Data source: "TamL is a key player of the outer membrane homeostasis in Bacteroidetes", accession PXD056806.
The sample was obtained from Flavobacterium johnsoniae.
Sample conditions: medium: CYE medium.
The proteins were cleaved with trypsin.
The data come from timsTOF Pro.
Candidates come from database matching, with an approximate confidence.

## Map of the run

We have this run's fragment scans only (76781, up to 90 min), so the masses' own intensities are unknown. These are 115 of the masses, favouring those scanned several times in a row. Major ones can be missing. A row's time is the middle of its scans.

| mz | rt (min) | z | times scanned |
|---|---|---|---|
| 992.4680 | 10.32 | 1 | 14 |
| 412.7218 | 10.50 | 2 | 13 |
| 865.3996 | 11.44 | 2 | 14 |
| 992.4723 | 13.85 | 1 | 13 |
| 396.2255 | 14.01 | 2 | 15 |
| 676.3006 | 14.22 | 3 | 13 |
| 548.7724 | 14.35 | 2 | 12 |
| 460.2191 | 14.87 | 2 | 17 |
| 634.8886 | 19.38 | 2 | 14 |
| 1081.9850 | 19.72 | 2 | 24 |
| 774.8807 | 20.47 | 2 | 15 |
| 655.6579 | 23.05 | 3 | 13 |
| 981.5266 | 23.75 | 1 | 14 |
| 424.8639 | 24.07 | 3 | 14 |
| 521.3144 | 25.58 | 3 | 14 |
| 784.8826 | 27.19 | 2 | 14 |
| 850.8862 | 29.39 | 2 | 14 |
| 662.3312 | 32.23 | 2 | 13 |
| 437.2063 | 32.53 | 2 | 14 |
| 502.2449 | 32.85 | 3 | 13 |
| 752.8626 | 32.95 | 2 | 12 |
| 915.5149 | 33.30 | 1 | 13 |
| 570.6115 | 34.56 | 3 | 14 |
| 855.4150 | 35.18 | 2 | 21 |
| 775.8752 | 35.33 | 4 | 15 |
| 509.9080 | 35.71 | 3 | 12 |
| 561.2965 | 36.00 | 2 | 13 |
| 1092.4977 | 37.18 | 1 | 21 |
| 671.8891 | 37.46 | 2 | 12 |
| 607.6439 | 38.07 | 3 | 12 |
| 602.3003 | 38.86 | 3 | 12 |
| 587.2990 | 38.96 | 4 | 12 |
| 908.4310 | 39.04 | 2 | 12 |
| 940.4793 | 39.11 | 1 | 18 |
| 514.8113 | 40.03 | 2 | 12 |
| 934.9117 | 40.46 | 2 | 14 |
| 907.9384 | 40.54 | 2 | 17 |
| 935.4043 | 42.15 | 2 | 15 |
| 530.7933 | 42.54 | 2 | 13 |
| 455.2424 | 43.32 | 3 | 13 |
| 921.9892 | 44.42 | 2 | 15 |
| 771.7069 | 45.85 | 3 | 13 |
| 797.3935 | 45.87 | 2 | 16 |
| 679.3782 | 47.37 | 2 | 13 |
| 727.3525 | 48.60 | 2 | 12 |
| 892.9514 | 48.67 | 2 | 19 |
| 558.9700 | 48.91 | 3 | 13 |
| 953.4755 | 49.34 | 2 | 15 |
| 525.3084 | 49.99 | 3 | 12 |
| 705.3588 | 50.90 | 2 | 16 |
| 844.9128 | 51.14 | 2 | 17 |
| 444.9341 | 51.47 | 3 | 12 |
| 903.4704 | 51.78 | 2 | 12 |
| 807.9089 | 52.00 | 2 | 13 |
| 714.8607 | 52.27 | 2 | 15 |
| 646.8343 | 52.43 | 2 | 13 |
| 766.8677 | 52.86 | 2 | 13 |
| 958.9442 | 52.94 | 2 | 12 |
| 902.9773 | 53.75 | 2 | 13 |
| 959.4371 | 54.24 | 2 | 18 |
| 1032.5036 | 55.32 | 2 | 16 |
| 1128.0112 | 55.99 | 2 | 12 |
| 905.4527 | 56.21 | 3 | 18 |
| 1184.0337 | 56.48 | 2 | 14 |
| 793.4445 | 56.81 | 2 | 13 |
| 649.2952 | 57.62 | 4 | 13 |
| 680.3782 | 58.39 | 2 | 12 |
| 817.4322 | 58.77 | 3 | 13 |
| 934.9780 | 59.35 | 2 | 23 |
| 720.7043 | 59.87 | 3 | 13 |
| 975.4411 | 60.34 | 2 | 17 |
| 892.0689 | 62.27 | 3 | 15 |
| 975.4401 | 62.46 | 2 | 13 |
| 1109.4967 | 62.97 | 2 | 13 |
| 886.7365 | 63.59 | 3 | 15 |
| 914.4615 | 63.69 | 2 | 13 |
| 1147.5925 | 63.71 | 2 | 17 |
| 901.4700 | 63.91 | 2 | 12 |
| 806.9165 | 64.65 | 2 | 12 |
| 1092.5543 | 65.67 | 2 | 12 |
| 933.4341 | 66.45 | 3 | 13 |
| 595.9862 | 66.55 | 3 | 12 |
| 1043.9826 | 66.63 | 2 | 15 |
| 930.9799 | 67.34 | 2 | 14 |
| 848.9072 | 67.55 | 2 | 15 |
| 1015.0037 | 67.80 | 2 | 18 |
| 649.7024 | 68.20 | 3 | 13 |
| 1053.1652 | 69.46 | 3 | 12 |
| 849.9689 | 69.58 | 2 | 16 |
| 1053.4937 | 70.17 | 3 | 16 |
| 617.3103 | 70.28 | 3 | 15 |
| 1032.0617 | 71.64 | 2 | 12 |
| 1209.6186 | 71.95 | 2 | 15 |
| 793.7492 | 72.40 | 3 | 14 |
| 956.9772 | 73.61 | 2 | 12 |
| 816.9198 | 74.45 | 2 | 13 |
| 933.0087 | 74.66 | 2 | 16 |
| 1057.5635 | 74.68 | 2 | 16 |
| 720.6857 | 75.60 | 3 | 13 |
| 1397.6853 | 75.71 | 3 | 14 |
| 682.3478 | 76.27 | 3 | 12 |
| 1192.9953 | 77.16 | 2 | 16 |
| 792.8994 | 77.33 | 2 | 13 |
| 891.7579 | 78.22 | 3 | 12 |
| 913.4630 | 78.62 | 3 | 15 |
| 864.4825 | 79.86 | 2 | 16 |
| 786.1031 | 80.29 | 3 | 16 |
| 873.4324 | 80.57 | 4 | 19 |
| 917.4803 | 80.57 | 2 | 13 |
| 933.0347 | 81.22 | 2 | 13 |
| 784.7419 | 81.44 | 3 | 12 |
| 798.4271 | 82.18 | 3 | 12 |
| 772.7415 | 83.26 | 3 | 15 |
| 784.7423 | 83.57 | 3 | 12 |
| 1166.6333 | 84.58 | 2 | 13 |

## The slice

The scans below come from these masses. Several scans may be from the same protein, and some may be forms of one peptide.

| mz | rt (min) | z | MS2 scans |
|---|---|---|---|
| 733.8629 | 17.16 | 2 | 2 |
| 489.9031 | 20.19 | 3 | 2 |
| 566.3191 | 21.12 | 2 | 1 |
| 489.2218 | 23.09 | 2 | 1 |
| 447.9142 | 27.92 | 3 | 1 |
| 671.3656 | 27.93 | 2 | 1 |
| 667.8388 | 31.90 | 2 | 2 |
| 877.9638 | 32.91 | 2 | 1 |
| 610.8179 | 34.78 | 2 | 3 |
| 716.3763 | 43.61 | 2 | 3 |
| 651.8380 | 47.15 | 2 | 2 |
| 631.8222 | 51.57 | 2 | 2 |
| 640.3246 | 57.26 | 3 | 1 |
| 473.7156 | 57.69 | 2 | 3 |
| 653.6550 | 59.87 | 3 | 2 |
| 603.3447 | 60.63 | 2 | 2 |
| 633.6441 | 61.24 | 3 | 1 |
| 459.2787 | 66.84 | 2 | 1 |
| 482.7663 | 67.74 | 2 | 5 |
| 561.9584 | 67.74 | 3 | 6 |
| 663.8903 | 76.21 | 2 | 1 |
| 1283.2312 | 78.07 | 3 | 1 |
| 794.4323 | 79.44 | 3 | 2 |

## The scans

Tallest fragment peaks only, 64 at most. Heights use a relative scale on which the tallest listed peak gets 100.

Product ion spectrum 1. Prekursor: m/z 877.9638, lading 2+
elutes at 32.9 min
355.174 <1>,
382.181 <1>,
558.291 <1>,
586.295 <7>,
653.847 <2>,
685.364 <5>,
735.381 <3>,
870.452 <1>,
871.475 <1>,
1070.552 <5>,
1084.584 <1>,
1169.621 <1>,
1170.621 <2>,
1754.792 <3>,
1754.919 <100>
What each peak is: y11 at 1070.552 | y12 at 1169.621 | y13²⁺ at 653.847 | y14²⁺ at 735.381 | b5 at 586.295 | b6 at 685.364 | b9 at 870.452 | b11 at 1084.584 | precursor at 1754.919
Peptide matches:
  SVVYHVGGATLQQGNPK	0.90
Protein: Candidate beta-D/alpha-L-glycosyltransferase Glycosyltransferase family 2 (Fjoh_2920, A5FFS1)

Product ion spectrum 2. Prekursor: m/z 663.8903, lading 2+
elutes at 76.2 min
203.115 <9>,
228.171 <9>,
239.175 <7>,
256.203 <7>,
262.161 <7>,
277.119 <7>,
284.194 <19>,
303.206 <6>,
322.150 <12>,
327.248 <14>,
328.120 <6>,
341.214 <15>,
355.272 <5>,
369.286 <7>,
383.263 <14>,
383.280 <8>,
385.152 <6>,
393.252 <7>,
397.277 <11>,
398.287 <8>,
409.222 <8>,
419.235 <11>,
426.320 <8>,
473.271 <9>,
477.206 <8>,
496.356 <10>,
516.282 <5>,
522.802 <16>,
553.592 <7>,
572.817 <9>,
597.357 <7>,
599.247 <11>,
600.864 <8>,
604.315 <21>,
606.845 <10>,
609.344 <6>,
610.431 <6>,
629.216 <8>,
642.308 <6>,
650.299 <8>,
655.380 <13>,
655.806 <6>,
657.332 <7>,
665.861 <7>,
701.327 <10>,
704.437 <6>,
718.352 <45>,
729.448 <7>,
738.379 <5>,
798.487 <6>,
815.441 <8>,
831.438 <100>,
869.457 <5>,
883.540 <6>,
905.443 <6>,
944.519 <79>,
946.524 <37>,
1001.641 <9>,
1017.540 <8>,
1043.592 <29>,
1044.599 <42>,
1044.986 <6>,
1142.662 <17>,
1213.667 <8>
What each peak is: y3 at 303.206 | y5 at 604.315 | y6 at 718.352 | y7 at 831.438 | y8 at 944.519 | y9 at 1043.592 | y10 at 1142.662 | b3 at 284.194 | b4 at 383.263 | b5 at 496.356 | y2-H2O at 228.171 | y6-NH3 at 701.327 | a3 at 256.203 | a4 at 355.272 | precursor-NH3²⁺ at 655.380
Peptide matches:
  IAVVILNWN[Deamidated]GVK	0.95
Protein: Candidate beta-D/alpha-L-glycosyltransferase Glycosyltransferase family 2 (Fjoh_2920, A5FFS1)

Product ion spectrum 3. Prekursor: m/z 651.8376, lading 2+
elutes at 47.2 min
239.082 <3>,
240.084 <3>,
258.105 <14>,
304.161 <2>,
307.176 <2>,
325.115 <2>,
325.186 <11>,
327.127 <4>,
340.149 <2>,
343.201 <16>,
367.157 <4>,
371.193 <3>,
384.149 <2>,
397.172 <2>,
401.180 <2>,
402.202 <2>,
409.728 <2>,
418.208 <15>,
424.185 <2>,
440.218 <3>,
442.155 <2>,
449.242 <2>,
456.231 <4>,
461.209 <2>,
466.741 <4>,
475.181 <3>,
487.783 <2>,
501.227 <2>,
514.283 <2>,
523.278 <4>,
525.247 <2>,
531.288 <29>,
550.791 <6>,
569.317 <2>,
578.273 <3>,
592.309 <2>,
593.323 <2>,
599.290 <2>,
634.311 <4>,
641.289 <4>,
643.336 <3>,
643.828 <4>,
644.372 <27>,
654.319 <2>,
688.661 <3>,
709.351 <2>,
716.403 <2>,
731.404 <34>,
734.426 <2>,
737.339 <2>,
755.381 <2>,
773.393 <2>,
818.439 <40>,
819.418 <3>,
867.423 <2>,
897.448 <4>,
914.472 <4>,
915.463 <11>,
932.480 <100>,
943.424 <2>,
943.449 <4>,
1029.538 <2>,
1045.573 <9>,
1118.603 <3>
What each peak is: y2 at 304.161 | y3 at 418.208 | y4 at 531.288 | y5 at 644.372 | y6 at 731.404 | y7 at 818.439 | y7²⁺ at 409.728 | y8 at 932.480 | y8²⁺ at 466.741 | y9 at 1045.573 | y9²⁺ at 523.278 | b3 at 258.105 | b4 at 371.193 | y3-NH3 at 401.180 | y8-H2O at 914.472 | y8-NH3 at 915.463 | y9-H2O²⁺ at 514.283 | b7-H2O at 641.289
Peptide matches:
  ADAINSSILNER	0.99
Protein: Phosphate-selective porin O and P (SAMN05444388_11164, A0A1M7EWZ4)

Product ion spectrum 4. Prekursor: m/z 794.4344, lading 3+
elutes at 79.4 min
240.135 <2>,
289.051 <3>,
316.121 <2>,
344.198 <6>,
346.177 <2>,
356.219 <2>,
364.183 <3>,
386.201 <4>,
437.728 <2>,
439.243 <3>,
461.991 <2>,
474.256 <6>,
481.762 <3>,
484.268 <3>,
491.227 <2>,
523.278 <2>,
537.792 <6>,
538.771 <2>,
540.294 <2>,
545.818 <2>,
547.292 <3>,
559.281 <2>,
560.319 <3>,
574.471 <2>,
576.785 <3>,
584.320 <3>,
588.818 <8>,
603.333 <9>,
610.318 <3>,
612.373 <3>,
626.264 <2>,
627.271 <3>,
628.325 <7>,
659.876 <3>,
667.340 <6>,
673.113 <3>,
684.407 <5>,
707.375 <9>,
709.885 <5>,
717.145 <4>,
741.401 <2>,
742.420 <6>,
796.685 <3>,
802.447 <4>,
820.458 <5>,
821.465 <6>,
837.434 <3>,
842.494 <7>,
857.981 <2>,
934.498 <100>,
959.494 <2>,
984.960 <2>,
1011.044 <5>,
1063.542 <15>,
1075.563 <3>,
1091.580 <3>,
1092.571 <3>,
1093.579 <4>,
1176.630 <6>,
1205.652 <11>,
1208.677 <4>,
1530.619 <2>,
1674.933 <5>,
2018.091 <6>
What each peak is: y6 at 667.340 | y9 at 934.498 | y10 at 1063.542 | y11 at 1176.630 | y11²⁺ at 588.818 | y19 at 2018.091 | b3 at 364.183 | b6 at 707.375 | b7 at 820.458 | b10 at 1092.571 | b11 at 1205.652 | b3-H2O at 346.177 | b7-H2O at 802.447 | internal PFV at 344.198 | internal IIE at 356.219 | internal IGSQ at 386.201 | b10 M+1 at 1093.579
Peptide matches:
  VTYPFVIGSQIIEPGIQAYTGK	0.90
Protein: Phosphate-selective porin O and P (SAMN05444388_11164, A0A1M7EWZ4)

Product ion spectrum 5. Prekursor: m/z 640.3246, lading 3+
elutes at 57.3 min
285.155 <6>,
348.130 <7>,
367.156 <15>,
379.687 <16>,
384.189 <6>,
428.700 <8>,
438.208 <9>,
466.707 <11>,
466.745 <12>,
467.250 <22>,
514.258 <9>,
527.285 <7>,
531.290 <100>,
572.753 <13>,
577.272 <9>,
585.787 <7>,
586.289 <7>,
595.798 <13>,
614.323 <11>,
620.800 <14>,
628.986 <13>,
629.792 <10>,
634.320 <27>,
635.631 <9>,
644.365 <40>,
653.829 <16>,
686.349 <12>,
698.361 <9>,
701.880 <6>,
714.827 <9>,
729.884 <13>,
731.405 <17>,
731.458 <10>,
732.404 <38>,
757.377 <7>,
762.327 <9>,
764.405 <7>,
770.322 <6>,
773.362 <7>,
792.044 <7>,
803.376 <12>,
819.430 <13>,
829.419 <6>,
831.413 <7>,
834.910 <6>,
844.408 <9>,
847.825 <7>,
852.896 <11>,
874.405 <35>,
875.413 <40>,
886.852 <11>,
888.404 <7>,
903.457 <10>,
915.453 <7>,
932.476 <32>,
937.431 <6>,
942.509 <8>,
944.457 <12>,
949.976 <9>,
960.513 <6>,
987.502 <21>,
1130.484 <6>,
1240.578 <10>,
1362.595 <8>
Against scan 3, the neutral mass is about 616.29 Da heavier. Recurring here: scan 3's y4, y5, y6, y8 and y8²⁺. Shifted by that mass: that scan's b3 to 874.405 (b8 here), b4 to 987.502 (b9 here).
What each peak is: y4 at 531.290 | y5 at 644.365 | y6 at 731.405 | y8 at 932.476 | y8²⁺ at 466.745 | y13²⁺ at 729.884 | y16²⁺ at 903.457 | b7 at 803.376 | b8 at 874.405 | b9 at 987.502 | y4-NH3 at 514.258 | y8-NH3 at 915.453 | y15-NH3²⁺ at 844.408 | b8-H2O²⁺ at 428.700 | b11-H2O²⁺ at 585.787 | b12-NH3²⁺ at 629.792 | precursor-H2O³⁺ at 634.320 | b11-H2O²⁺ M+1 at 586.289
Peptide matches:
  LTMDRADAINSSILNER	0.99
Protein: Phosphate-selective porin O and P (SAMN05444388_11164, A0A1M7EWZ4)

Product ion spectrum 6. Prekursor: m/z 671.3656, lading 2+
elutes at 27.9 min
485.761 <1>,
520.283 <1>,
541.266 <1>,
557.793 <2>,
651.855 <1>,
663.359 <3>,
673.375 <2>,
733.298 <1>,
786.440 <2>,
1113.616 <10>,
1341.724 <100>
What each peak is: y7 at 786.440 | y10 at 1113.616 | y9-NH3²⁺ at 520.283 | precursor at 1341.724
Peptide matches:
  LDGNRDLNVVAR	0.60
Protein: Phosphate-selective porin O and P (SAMN05444388_11164, A0A1M7EWZ4), if the peptide is right

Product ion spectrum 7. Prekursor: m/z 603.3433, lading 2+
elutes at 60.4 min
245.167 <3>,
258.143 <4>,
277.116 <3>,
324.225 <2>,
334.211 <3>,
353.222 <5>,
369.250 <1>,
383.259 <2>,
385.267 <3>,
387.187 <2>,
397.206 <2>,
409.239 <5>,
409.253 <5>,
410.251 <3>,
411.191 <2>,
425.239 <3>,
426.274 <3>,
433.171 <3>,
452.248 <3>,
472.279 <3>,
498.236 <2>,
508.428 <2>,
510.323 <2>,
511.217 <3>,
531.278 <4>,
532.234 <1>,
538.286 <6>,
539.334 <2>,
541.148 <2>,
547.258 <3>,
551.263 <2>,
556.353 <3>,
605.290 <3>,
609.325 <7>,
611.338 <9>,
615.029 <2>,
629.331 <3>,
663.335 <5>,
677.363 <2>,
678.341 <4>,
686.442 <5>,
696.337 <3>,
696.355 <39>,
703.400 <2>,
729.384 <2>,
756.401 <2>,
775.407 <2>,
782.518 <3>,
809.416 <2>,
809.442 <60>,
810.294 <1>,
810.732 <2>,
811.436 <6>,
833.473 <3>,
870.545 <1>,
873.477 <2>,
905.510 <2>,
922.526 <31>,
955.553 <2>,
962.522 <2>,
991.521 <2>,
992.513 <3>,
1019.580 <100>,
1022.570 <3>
What each peak is: y3 at 409.239 | y4 at 538.286 | y5 at 609.325 | y6 at 696.355 | y7 at 809.442 | y8 at 922.526 | y9 at 1019.580 | b5 at 510.323 | y6-H2O at 678.341 | y8-NH3 at 905.510 | internal PLISAE at 611.338
Peptide matches:
  SVPLISAEYVK	0.99
Protein: Hypothetical lipoprotein (Fjoh_1697, A5FJ97)

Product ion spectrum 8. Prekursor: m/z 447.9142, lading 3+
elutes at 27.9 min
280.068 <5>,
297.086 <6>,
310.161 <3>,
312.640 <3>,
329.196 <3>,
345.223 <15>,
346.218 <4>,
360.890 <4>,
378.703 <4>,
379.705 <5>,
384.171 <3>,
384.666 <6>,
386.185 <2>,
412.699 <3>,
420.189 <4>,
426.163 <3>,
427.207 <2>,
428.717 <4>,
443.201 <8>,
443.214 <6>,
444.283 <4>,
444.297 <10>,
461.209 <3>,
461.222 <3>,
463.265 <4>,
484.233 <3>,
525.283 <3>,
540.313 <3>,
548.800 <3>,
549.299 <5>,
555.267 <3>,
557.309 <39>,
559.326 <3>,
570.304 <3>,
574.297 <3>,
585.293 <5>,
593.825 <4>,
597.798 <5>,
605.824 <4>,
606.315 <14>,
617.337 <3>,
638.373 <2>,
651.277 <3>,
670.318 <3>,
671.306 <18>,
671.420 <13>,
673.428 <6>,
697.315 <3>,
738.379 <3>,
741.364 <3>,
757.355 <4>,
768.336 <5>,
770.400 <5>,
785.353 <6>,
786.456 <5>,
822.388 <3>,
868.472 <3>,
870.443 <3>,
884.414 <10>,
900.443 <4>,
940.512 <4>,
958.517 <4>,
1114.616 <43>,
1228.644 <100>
What each peak is: y3 at 345.223 | y4 at 444.297 | y6 at 671.420 | y7 at 786.456 | y10²⁺ at 557.309 | y11 at 1228.644 | b6 at 671.306 | b10²⁺ at 548.800 | y8-NH3²⁺ at 463.265 | y11-H2O²⁺ at 605.824 | y11-NH3²⁺ at 606.315 | internal DGNR at 443.201
Peptide matches:
  LDGNRDLNVVAR	0.98
Protein: Phosphate-selective porin O and P (SAMN05444388_11164, A0A1M7EWZ4)

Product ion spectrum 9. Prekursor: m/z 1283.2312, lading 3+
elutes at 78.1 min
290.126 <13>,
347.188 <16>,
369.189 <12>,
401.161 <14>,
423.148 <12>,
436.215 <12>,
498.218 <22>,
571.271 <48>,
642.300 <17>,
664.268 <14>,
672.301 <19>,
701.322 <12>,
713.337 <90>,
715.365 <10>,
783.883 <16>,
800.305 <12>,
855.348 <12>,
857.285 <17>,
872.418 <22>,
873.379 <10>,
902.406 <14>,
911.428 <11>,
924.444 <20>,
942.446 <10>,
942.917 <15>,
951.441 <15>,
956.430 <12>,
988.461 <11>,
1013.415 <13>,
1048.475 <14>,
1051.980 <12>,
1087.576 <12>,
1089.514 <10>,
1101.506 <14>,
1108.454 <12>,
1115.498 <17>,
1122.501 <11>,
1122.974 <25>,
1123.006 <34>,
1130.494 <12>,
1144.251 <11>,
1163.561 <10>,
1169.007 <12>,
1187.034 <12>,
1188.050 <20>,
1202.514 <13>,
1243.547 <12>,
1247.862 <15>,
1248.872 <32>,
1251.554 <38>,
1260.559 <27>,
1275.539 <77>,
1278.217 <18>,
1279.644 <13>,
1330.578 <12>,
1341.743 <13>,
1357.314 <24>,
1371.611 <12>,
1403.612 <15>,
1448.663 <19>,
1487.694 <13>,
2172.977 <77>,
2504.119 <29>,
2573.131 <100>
What each peak is: y6 at 664.268 | y12 at 1275.539 | b6 at 571.271 | b7 at 642.300 | b8 at 713.337 | b11 at 942.446 | b23 at 2172.977 | b27 at 2573.131 | b11-H2O at 924.444 | internal PAAEE at 498.218
Peptide matches:
  AEADAIAAASATEEAATEEVAEAAEEAPAAEENNETTEA	0.60
Protein: Small ribosomal subunit protein bS16 (rpsP, A5FKD9), if the peptide is right

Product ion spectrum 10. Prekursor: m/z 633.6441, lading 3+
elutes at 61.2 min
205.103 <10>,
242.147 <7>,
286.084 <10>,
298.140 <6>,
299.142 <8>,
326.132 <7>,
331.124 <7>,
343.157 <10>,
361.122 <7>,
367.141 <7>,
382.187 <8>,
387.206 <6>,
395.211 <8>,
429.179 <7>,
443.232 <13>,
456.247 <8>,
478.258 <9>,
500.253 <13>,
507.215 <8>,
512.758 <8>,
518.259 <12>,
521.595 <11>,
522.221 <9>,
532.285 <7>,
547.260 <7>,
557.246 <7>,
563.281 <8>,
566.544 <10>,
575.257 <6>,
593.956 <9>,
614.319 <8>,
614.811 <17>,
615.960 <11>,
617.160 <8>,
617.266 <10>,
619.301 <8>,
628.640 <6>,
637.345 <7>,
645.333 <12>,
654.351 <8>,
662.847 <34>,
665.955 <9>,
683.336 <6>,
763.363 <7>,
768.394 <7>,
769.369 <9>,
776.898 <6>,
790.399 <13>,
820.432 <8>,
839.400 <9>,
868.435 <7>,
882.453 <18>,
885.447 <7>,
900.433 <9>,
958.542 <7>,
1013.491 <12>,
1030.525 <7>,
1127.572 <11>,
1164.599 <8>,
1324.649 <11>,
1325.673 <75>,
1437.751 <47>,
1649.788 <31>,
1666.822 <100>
What each peak is: y4 at 518.259 | y6 at 769.369 | y7 at 882.453 | y8 at 1013.491 | y10²⁺ at 614.319 | y11 at 1324.649 | y11²⁺ at 662.847 | y12 at 1437.751 | y13²⁺ at 776.898 | y14 at 1666.822 | b5 at 575.257 | y4-H2O at 500.253 | y13-NH3²⁺ at 768.394 | y14-NH3 at 1649.788 | b5-H2O at 557.246 | b8-H2O at 868.435 | a2 at 205.103 | a5 at 547.260 | internal MND at 361.122 | internal HND at 367.141 | internal PTLM at 443.232
Peptide matches:
  TMNDLPTLMLHNDQQK	0.99
Protein: Uncharacterized protein (Fjoh_4288, A5FBW9)

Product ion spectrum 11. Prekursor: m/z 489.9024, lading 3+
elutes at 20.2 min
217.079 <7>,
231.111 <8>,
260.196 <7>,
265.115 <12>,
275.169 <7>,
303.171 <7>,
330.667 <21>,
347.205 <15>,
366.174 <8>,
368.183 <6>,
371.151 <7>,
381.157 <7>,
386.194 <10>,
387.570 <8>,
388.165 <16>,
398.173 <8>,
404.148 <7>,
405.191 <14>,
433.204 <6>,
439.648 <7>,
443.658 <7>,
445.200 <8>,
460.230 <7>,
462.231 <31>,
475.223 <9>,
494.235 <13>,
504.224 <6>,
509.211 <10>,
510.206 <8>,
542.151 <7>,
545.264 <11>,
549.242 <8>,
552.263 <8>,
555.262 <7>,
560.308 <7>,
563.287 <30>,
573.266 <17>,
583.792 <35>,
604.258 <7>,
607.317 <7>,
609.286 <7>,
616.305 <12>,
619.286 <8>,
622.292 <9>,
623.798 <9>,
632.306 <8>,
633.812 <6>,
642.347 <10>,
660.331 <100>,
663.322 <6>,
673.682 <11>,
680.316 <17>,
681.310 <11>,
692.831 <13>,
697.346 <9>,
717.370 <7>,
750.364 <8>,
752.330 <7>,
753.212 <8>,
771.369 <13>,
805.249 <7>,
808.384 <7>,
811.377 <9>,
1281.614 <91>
What each peak is: y3 at 347.205 | y4 at 462.231 | y5 at 563.287 | y6 at 660.331 | y6²⁺ at 330.667 | y12 at 1281.614 | b4 at 552.263 | b5 at 609.286 | b6 at 680.316 | b7 at 808.384 | y4-NH3 at 445.200 | y5-H2O at 545.264 | y7-NH3 at 771.369 | y12-H2O²⁺ at 632.306
Peptide matches:
  WLHN[Deamidated]GAQPTDTAR	0.95
Protein: Small ribosomal subunit protein bS16 (rpsP, A5FKD9)

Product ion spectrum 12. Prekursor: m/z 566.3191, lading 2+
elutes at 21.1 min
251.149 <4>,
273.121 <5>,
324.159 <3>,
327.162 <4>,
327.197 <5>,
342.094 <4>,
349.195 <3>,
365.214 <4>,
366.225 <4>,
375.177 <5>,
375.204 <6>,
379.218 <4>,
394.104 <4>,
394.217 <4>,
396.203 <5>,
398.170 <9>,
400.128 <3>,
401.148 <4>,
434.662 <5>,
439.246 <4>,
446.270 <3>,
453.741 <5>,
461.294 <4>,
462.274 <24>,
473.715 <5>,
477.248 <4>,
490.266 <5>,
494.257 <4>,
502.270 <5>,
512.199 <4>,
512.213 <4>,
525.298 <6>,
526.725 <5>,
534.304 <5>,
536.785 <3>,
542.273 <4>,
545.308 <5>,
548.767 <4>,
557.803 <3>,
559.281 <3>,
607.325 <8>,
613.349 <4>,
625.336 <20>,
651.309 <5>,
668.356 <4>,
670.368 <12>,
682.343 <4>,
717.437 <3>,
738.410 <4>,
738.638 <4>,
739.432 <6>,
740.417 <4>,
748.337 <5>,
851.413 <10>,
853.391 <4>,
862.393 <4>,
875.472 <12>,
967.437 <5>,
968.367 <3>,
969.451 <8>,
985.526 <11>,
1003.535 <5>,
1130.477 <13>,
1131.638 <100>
What each peak is: y3 at 365.214 | y4 at 462.274 | y5 at 625.336 | y6 at 738.410 | y7 at 875.472 | y8 at 1003.535 | y8²⁺ at 502.270 | b3 at 394.217 | b5 at 670.368 | b8 at 985.526 | b6-H2O²⁺ at 375.204 | a3 at 366.225 | precursor-NH3²⁺ at 557.803 | internal QHIY at 542.273
Peptide matches:
  KQHIYPFAK	0.99
Protein: Phosphate-selective porin O and P (SAMN05444388_11164, A0A1M7EWZ4)

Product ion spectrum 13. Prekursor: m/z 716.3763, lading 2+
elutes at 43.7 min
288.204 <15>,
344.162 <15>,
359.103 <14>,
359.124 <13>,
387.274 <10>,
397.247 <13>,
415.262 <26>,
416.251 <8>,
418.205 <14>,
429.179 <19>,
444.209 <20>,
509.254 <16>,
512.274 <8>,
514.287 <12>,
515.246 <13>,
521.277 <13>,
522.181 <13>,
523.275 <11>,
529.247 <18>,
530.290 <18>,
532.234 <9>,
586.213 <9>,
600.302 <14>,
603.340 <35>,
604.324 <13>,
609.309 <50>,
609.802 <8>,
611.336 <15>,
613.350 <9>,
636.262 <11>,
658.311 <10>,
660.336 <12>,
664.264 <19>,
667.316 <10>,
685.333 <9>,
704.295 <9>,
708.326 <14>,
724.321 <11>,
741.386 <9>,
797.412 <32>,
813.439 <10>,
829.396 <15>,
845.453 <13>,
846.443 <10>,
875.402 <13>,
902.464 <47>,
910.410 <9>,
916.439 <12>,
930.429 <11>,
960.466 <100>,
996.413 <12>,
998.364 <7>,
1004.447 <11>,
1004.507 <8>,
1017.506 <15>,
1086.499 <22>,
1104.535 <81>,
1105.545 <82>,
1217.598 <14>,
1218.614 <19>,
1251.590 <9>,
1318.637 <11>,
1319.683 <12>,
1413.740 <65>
What each peak is: y2 at 288.204 | y3 at 387.274 | y5 at 603.340 | y7 at 845.453 | y8 at 902.464 | y9 at 1017.506 | y9²⁺ at 509.254 | y10 at 1104.535 | y11 at 1217.598 | y11²⁺ at 609.309 | y12 at 1318.637 | b4 at 415.262 | b5 at 530.290 | b8 at 829.396 | b9 at 916.439 | y10-H2O at 1086.499 | y11-H2O²⁺ at 600.302 | b4-H2O at 397.247 | b5-H2O at 512.274 | y10 M+1 at 1105.545
Peptide matches:
  ITISDGQNSEVLR	0.99
Protein: Hypothetical lipoprotein (Fjoh_1697, A5FJ97)

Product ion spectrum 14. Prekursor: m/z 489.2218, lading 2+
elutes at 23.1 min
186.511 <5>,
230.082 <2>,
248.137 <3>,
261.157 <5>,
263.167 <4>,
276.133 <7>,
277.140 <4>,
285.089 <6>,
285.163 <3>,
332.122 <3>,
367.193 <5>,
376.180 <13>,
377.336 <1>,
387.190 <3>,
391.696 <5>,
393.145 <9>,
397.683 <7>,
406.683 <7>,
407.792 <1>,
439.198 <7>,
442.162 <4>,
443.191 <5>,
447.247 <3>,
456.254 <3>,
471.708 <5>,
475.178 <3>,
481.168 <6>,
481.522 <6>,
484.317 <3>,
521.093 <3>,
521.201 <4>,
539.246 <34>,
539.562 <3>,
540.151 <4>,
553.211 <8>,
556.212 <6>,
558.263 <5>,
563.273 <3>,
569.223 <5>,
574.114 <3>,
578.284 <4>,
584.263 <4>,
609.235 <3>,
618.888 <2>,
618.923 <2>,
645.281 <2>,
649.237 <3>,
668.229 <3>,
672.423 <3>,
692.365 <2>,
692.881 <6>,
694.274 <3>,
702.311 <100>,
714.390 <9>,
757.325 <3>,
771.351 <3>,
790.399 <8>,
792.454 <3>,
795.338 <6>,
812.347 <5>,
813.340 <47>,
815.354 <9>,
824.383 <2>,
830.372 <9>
What each peak is: y3 at 261.157 | y4 at 376.180 | y5 at 539.246 | y6 at 702.311 | y7 at 830.372 | b2 at 276.133 | b3 at 439.198 | y7-H2O at 812.347 | y7-NH3 at 813.340 | y7-H2O²⁺ at 406.683 | a2 at 248.137 | internal YYD at 442.162
Peptide matches:
  FQYYDGGK	0.99
Protein: Phosphate-selective porin O and P (SAMN05444388_11164, A0A1M7EWZ4)

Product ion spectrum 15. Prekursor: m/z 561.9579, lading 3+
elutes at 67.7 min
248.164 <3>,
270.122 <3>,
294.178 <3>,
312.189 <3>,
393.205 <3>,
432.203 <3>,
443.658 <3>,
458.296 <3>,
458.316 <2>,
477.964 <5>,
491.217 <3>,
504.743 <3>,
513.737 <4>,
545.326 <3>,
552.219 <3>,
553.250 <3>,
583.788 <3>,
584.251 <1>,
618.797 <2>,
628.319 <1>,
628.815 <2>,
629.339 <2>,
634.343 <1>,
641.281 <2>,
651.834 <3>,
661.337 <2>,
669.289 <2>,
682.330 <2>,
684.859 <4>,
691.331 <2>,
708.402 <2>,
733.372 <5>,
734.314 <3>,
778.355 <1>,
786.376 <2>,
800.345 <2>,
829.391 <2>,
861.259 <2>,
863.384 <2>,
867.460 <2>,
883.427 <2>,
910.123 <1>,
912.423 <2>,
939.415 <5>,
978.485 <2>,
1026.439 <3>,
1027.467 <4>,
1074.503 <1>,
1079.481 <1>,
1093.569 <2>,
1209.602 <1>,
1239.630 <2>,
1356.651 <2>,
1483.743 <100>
What each peak is: y2 at 248.164 | y4 at 458.296 | y5 at 545.326 | y6 at 708.402 | y10²⁺ at 628.319 | y11²⁺ at 684.859 | y12 at 1483.743 | b7 at 829.391 | y12-H2O²⁺ at 733.372 | internal PLT-H2O at 294.178 | internal PLT at 312.189 | y10²⁺ M+1 at 628.815
Peptide matches:
  SIDIERDFYSPLTK	0.99
Protein: Hypothetical lipoprotein (Fjoh_2958, A5FFP7)

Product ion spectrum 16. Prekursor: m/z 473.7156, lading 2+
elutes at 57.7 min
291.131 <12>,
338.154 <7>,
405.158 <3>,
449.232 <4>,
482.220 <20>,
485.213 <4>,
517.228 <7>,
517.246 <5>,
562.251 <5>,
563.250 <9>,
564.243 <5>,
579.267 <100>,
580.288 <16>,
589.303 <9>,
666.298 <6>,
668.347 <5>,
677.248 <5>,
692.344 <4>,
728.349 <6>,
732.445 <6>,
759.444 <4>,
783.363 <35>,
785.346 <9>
What each peak is: y3 at 482.220 | y4 at 579.267 | y6 at 783.363 | y4-NH3 at 562.251 | internal PFC[Carbamidomethyl] at 405.158
Peptide matches:
  YGFPFC[Carbamidomethyl]R	0.98
Protein: Candidate beta-D/alpha-L-glycosyltransferase Glycosyltransferase family 2 (Fjoh_2920, A5FFS1)

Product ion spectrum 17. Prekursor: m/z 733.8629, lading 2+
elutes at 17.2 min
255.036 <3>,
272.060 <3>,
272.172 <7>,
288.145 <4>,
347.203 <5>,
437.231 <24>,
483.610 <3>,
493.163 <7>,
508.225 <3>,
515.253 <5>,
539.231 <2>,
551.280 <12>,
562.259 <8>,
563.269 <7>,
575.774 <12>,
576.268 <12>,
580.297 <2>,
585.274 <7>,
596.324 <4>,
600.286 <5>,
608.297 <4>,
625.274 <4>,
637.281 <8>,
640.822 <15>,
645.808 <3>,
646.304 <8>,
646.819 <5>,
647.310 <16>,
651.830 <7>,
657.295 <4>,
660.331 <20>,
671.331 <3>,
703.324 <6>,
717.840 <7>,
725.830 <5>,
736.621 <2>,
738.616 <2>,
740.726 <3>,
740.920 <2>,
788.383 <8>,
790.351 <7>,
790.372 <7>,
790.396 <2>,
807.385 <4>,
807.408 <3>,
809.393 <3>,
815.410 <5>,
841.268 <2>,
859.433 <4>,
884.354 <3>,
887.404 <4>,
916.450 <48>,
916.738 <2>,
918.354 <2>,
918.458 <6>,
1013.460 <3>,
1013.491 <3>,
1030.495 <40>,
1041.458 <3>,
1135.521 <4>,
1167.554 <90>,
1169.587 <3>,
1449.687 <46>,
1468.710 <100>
Compared with scan 11, this peptide measures about 0.97 Da lighter. Shared peaks include scan 11's y3 and y6. Moved by the same mass: that scan's b4 to 551.280, b5 to 608.297.
What each peak is: y3 at 347.203 | y5 at 563.269 | y6 at 660.331 | y7 at 788.383 | y8 at 859.433 | y9 at 916.450 | y10 at 1030.495 | y11 at 1167.554 | y12²⁺ at 640.822 | b3 at 437.231 | b4 at 551.280 | b5 at 608.297 | b7 at 807.385 | y10-NH3 at 1013.460 | y11-NH3²⁺ at 575.774 | b7-NH3 at 790.372 | b8-NH3 at 887.404 | a2 at 272.172 | a5 at 580.297
Peptide matches:
  WLHNGAQPTDTAR	0.99
Protein: Small ribosomal subunit protein bS16 (rpsP, A5FKD9)

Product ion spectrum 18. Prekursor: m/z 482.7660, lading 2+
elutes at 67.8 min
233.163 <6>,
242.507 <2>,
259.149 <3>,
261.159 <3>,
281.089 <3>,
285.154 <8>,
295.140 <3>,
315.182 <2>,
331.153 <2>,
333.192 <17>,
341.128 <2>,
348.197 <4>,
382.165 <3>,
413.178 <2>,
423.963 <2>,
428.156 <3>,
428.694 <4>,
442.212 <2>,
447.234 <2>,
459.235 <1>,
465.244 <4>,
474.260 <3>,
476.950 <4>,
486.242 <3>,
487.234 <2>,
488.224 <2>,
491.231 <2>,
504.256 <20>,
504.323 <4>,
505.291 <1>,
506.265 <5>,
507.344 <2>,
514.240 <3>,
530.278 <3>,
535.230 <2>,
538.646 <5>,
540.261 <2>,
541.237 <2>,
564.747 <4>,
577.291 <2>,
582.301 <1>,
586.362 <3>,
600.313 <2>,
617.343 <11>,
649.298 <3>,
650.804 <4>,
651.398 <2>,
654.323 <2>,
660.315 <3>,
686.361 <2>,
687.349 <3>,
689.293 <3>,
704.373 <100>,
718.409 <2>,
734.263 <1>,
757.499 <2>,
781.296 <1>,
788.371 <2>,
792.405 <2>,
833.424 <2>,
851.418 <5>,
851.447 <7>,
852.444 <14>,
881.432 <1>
What each peak is: y2 at 333.192 | y3 at 447.234 | y4 at 504.256 | y5 at 617.343 | y6 at 704.373 | y7 at 851.447 | b2 at 261.159 | y2-H2O at 315.182 | y4-H2O at 486.242 | y4-NH3 at 487.234 | y5-NH3 at 600.313 | y6-H2O at 686.361 | y6-NH3 at 687.349 | y7-H2O at 833.424 | a2 at 233.163 | internal IGN at 285.154
Peptide matches:
  LFSIGNWK	0.99
Protein: Hypothetical lipoprotein (Fjoh_2958, A5FFP7)

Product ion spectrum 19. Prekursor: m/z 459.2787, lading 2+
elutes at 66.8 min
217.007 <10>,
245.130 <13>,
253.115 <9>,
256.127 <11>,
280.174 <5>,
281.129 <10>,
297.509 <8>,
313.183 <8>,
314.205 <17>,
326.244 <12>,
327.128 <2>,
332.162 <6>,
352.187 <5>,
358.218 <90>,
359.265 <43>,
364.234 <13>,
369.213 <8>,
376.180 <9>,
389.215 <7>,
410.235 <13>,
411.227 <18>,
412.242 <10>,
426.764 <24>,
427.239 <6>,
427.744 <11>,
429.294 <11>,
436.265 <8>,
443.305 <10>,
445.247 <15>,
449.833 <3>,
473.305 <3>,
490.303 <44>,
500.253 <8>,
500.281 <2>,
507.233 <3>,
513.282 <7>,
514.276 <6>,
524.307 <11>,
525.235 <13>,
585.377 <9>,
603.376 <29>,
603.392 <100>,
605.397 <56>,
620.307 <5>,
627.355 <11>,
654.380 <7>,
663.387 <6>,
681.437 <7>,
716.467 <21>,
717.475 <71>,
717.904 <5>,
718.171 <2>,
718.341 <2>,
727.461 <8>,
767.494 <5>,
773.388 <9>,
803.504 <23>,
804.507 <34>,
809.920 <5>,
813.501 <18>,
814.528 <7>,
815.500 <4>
What each peak is: y3 at 359.265 | y4 at 490.303 | y5 at 603.392 | y6 at 716.467 | y7 at 803.504 | b4-H2O at 410.235 | b4-NH3 at 411.227 | internal SLL at 314.205 | internal LLM at 358.218 | internal SLLM at 445.247
Peptide matches:
  NSLLMLVK	0.99
Protein: Candidate beta-D/alpha-L-glycosyltransferase Glycosyltransferase family 2 (Fjoh_2920, A5FFS1)

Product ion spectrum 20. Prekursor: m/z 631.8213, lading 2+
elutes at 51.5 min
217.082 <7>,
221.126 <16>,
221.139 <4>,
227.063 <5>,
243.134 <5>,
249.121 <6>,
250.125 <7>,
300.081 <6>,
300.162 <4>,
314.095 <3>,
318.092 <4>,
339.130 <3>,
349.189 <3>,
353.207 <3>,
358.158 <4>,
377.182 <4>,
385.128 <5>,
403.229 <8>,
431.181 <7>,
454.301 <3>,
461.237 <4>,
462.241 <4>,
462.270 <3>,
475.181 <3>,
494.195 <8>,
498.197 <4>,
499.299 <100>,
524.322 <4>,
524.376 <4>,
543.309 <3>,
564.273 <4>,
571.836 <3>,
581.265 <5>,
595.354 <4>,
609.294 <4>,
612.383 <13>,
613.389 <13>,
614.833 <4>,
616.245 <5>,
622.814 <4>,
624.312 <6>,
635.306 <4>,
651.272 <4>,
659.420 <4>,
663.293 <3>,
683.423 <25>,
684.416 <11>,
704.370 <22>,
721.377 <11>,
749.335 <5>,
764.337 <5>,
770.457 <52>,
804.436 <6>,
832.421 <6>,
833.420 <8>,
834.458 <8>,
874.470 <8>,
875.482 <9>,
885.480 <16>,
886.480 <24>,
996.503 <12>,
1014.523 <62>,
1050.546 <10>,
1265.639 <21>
What each peak is: y4 at 499.299 | y5 at 612.383 | y6 at 683.423 | y7 at 770.457 | y8 at 885.480 | y9 at 1014.523 | b2 at 249.121 | b6 at 651.272 | b7 at 764.337 | y5-NH3 at 595.354 | y9-H2O at 996.503 | b4-H2O at 475.181 | a2 at 221.126 | precursor-H2O²⁺ at 622.814
Peptide matches:
  TFEDSALPINR	0.99
Protein: Phosphate-selective porin O and P (SAMN05444388_11164, A0A1M7EWZ4)

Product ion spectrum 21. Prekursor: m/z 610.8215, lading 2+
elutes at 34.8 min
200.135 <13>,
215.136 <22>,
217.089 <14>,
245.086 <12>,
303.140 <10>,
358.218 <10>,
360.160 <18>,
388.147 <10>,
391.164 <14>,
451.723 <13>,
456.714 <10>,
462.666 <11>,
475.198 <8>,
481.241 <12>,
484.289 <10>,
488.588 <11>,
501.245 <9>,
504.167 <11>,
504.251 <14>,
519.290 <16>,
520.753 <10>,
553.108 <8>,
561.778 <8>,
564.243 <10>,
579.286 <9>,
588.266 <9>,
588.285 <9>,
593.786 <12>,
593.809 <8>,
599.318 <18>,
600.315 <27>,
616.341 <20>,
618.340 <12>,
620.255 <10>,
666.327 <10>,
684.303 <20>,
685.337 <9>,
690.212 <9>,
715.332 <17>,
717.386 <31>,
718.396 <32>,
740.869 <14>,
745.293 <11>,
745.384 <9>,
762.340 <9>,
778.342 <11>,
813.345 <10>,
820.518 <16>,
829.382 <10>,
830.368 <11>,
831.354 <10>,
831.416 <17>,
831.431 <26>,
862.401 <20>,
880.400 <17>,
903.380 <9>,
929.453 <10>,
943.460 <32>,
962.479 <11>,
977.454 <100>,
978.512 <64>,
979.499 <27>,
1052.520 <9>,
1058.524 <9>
What each peak is: y5 at 616.341 | y6 at 717.386 | y7 at 831.431 | y8 at 978.512 | b4 at 504.251 | y4-H2O at 484.289 | y5-NH3 at 599.318 | y8-NH3²⁺ at 481.241 | b5-NH3 at 588.266 | b7-H2O at 829.382 | b7-NH3 at 830.368 | a2 at 215.136
Peptide matches:
  EIFNTNQNIK	0.90
Protein: Candidate beta-D/alpha-L-glycosyltransferase Glycosyltransferase family 2 (Fjoh_2920, A5FFS1)

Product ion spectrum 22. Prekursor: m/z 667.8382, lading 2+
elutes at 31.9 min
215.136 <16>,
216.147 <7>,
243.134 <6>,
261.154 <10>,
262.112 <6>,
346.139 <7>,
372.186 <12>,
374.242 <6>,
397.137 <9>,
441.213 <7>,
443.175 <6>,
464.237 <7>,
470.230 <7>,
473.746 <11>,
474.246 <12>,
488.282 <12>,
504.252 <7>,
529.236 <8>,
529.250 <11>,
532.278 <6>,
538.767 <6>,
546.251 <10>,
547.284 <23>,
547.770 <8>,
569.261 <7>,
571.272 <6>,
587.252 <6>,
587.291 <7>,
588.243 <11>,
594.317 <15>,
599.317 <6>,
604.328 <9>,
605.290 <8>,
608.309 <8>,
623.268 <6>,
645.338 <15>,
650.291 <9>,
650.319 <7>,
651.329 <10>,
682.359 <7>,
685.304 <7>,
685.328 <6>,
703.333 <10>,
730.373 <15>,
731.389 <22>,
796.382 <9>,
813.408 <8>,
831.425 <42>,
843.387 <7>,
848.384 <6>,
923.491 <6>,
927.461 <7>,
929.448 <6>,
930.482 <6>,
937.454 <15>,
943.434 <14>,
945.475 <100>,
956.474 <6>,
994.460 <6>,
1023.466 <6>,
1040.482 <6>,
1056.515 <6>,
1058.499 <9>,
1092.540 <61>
Compared with scan 21, this peptide measures about 114.03 Da heavier. Shared peaks include that scan's b4. Shifted by that mass: that scan's y5 to 730.373 (y6 here), y6 to 831.425 (y7 here), y7 to 945.475 (y8 here), y8 to 1092.540 (y9 here).
What each peak is: y2 at 261.154 | y3 at 374.242 | y4 at 488.282 | y6 at 730.373 | y7 at 831.425 | y8 at 945.475 | y9 at 1092.540 | b2 at 243.134 | b4 at 504.252 | b5 at 605.290 | y5-NH3 at 599.317 | y7-H2O at 813.408 | y8-H2O at 927.461 | y8-H2O²⁺ at 464.237 | y10-H2O²⁺ at 594.317 | b3-H2O at 372.186 | b5-H2O at 587.291 | b8-H2O at 943.434 | b9-H2O at 1056.515 | a2 at 215.136
Peptide matches:
  EIFNTNQNIKN	0.99
Protein: Candidate beta-D/alpha-L-glycosyltransferase Glycosyltransferase family 2 (Fjoh_2920, A5FFS1)

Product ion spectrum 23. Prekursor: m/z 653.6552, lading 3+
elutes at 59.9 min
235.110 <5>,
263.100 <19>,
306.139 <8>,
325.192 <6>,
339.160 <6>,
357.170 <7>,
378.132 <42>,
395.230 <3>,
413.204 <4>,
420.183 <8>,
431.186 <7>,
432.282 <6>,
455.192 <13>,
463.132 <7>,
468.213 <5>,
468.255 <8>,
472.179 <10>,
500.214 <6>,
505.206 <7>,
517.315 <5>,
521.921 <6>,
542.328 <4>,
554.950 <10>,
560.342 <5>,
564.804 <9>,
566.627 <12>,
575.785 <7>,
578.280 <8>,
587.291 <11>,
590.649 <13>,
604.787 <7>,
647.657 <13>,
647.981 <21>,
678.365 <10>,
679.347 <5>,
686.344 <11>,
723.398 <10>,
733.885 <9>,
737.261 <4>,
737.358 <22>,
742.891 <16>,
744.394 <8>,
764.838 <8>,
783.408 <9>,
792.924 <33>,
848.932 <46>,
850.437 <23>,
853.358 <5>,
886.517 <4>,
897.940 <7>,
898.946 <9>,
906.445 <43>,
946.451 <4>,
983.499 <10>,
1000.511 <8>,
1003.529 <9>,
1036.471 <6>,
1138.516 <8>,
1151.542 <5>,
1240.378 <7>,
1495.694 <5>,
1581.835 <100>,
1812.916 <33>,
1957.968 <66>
What each peak is: y4 at 432.282 | y5 at 560.342 | y6 at 723.398 | y8 at 1000.511 | y9²⁺ at 564.804 | y11²⁺ at 686.344 | y12²⁺ at 742.891 | y13 at 1581.835 | y14²⁺ at 848.932 | y15²⁺ at 906.445 | b2 at 263.100 | b3 at 378.132 | y5-H2O at 542.328 | y8-NH3 at 983.499 | y12-H2O²⁺ at 733.885 | y15-NH3²⁺ at 897.940 | a2 at 235.110 | precursor-H2O³⁺ at 647.657 | precursor-NH3³⁺ at 647.981 | internal YYQ at 455.192
Peptide matches:
  FDDPLNEKNYYQIATK	0.95
Protein: Hypothetical lipoprotein (Fjoh_1697, A5FJ97)

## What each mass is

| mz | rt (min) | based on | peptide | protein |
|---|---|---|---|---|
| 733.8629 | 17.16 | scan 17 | WLHNGAQPTDTAR | rpsP |
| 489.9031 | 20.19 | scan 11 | WLHN[Deamidated]GAQPTDTAR | rpsP |
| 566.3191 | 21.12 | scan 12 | KQHIYPFAK | Phosphate-selective porin O and P (A0A1M7EWZ4) |
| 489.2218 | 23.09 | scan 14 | FQYYDGGK | Phosphate-selective porin O and P (A0A1M7EWZ4) |
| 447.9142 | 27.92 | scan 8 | LDGNRDLNVVAR | Phosphate-selective porin O and P (A0A1M7EWZ4) |
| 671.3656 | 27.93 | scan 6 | LDGNRDLNVVAR (uncertain) | Phosphate-selective porin O and P (A0A1M7EWZ4), if the peptide is right |
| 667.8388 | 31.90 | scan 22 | EIFNTNQNIKN | Candidate beta-D/alpha-L-glycosyltransferase Glycosyltransferase family 2 (A5FFS1) |
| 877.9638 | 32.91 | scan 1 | SVVYHVGGATLQQGNPK | Candidate beta-D/alpha-L-glycosyltransferase Glycosyltransferase family 2 (A5FFS1) |
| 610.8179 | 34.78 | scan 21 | EIFNTNQNIK | Candidate beta-D/alpha-L-glycosyltransferase Glycosyltransferase family 2 (A5FFS1) |
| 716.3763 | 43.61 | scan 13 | ITISDGQNSEVLR | Hypothetical lipoprotein (A5FJ97) |
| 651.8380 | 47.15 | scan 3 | ADAINSSILNER | Phosphate-selective porin O and P (A0A1M7EWZ4) |
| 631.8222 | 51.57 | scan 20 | TFEDSALPINR | Phosphate-selective porin O and P (A0A1M7EWZ4) |
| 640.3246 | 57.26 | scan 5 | LTMDRADAINSSILNER | Phosphate-selective porin O and P (A0A1M7EWZ4) |
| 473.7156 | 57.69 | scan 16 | YGFPFC[Carbamidomethyl]R | Candidate beta-D/alpha-L-glycosyltransferase Glycosyltransferase family 2 (A5FFS1) |
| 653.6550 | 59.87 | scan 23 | FDDPLNEKNYYQIATK | Hypothetical lipoprotein (A5FJ97) |
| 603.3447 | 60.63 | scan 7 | SVPLISAEYVK | Hypothetical lipoprotein (A5FJ97) |
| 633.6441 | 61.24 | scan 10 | TMNDLPTLMLHNDQQK | Uncharacterized protein (A5FBW9) |
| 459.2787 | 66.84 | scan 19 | NSLLMLVK | Candidate beta-D/alpha-L-glycosyltransferase Glycosyltransferase family 2 (A5FFS1) |
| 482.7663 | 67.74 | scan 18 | LFSIGNWK | Hypothetical lipoprotein (A5FFP7) |
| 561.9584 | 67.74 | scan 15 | SIDIERDFYSPLTK | Hypothetical lipoprotein (A5FFP7) |
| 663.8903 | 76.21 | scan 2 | IAVVILNWN[Deamidated]GVK | Candidate beta-D/alpha-L-glycosyltransferase Glycosyltransferase family 2 (A5FFS1) |
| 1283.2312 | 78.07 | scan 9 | AEADAIAAASATEEAATEEVAEAAEEAPAAEENNETTEA (uncertain) | rpsP, if the peptide is right |
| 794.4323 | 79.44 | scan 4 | VTYPFVIGSQIIEPGIQAYTGK | Phosphate-selective porin O and P (A0A1M7EWZ4) |

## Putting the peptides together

- Scans 1, 2, 16, 19, 21 and 22: 6 peptides of Candidate beta-D/alpha-L-glycosyltransferase Glycosyltransferase family 2 (Fjoh_2920, A5FFS1). These scans cover residues 4-15, 138-144, 215-231, 239-246 and 329-339 of its 339 residues.
- Scans 3, 4, 5, 8, 12, 14 and 20: 7 peptides of Phosphate-selective porin O and P (SAMN05444388_11164, A0A1M7EWZ4). These scans cover residues 181-197, 244-277, 353-369 and 407-417 of its 431 residues. Scan 6 may belong here too.
- Scans 7, 13 and 23: 3 peptides of Hypothetical lipoprotein (Fjoh_1697, A5FJ97). These scans cover residues 72-84, 130-140 and 154-169 of its 284 residues.
- Scans 15 and 18: 2 peptides of Hypothetical lipoprotein (Fjoh_2958, A5FFP7). These scans cover residues 260-273 and 452-459 of its 609 residues.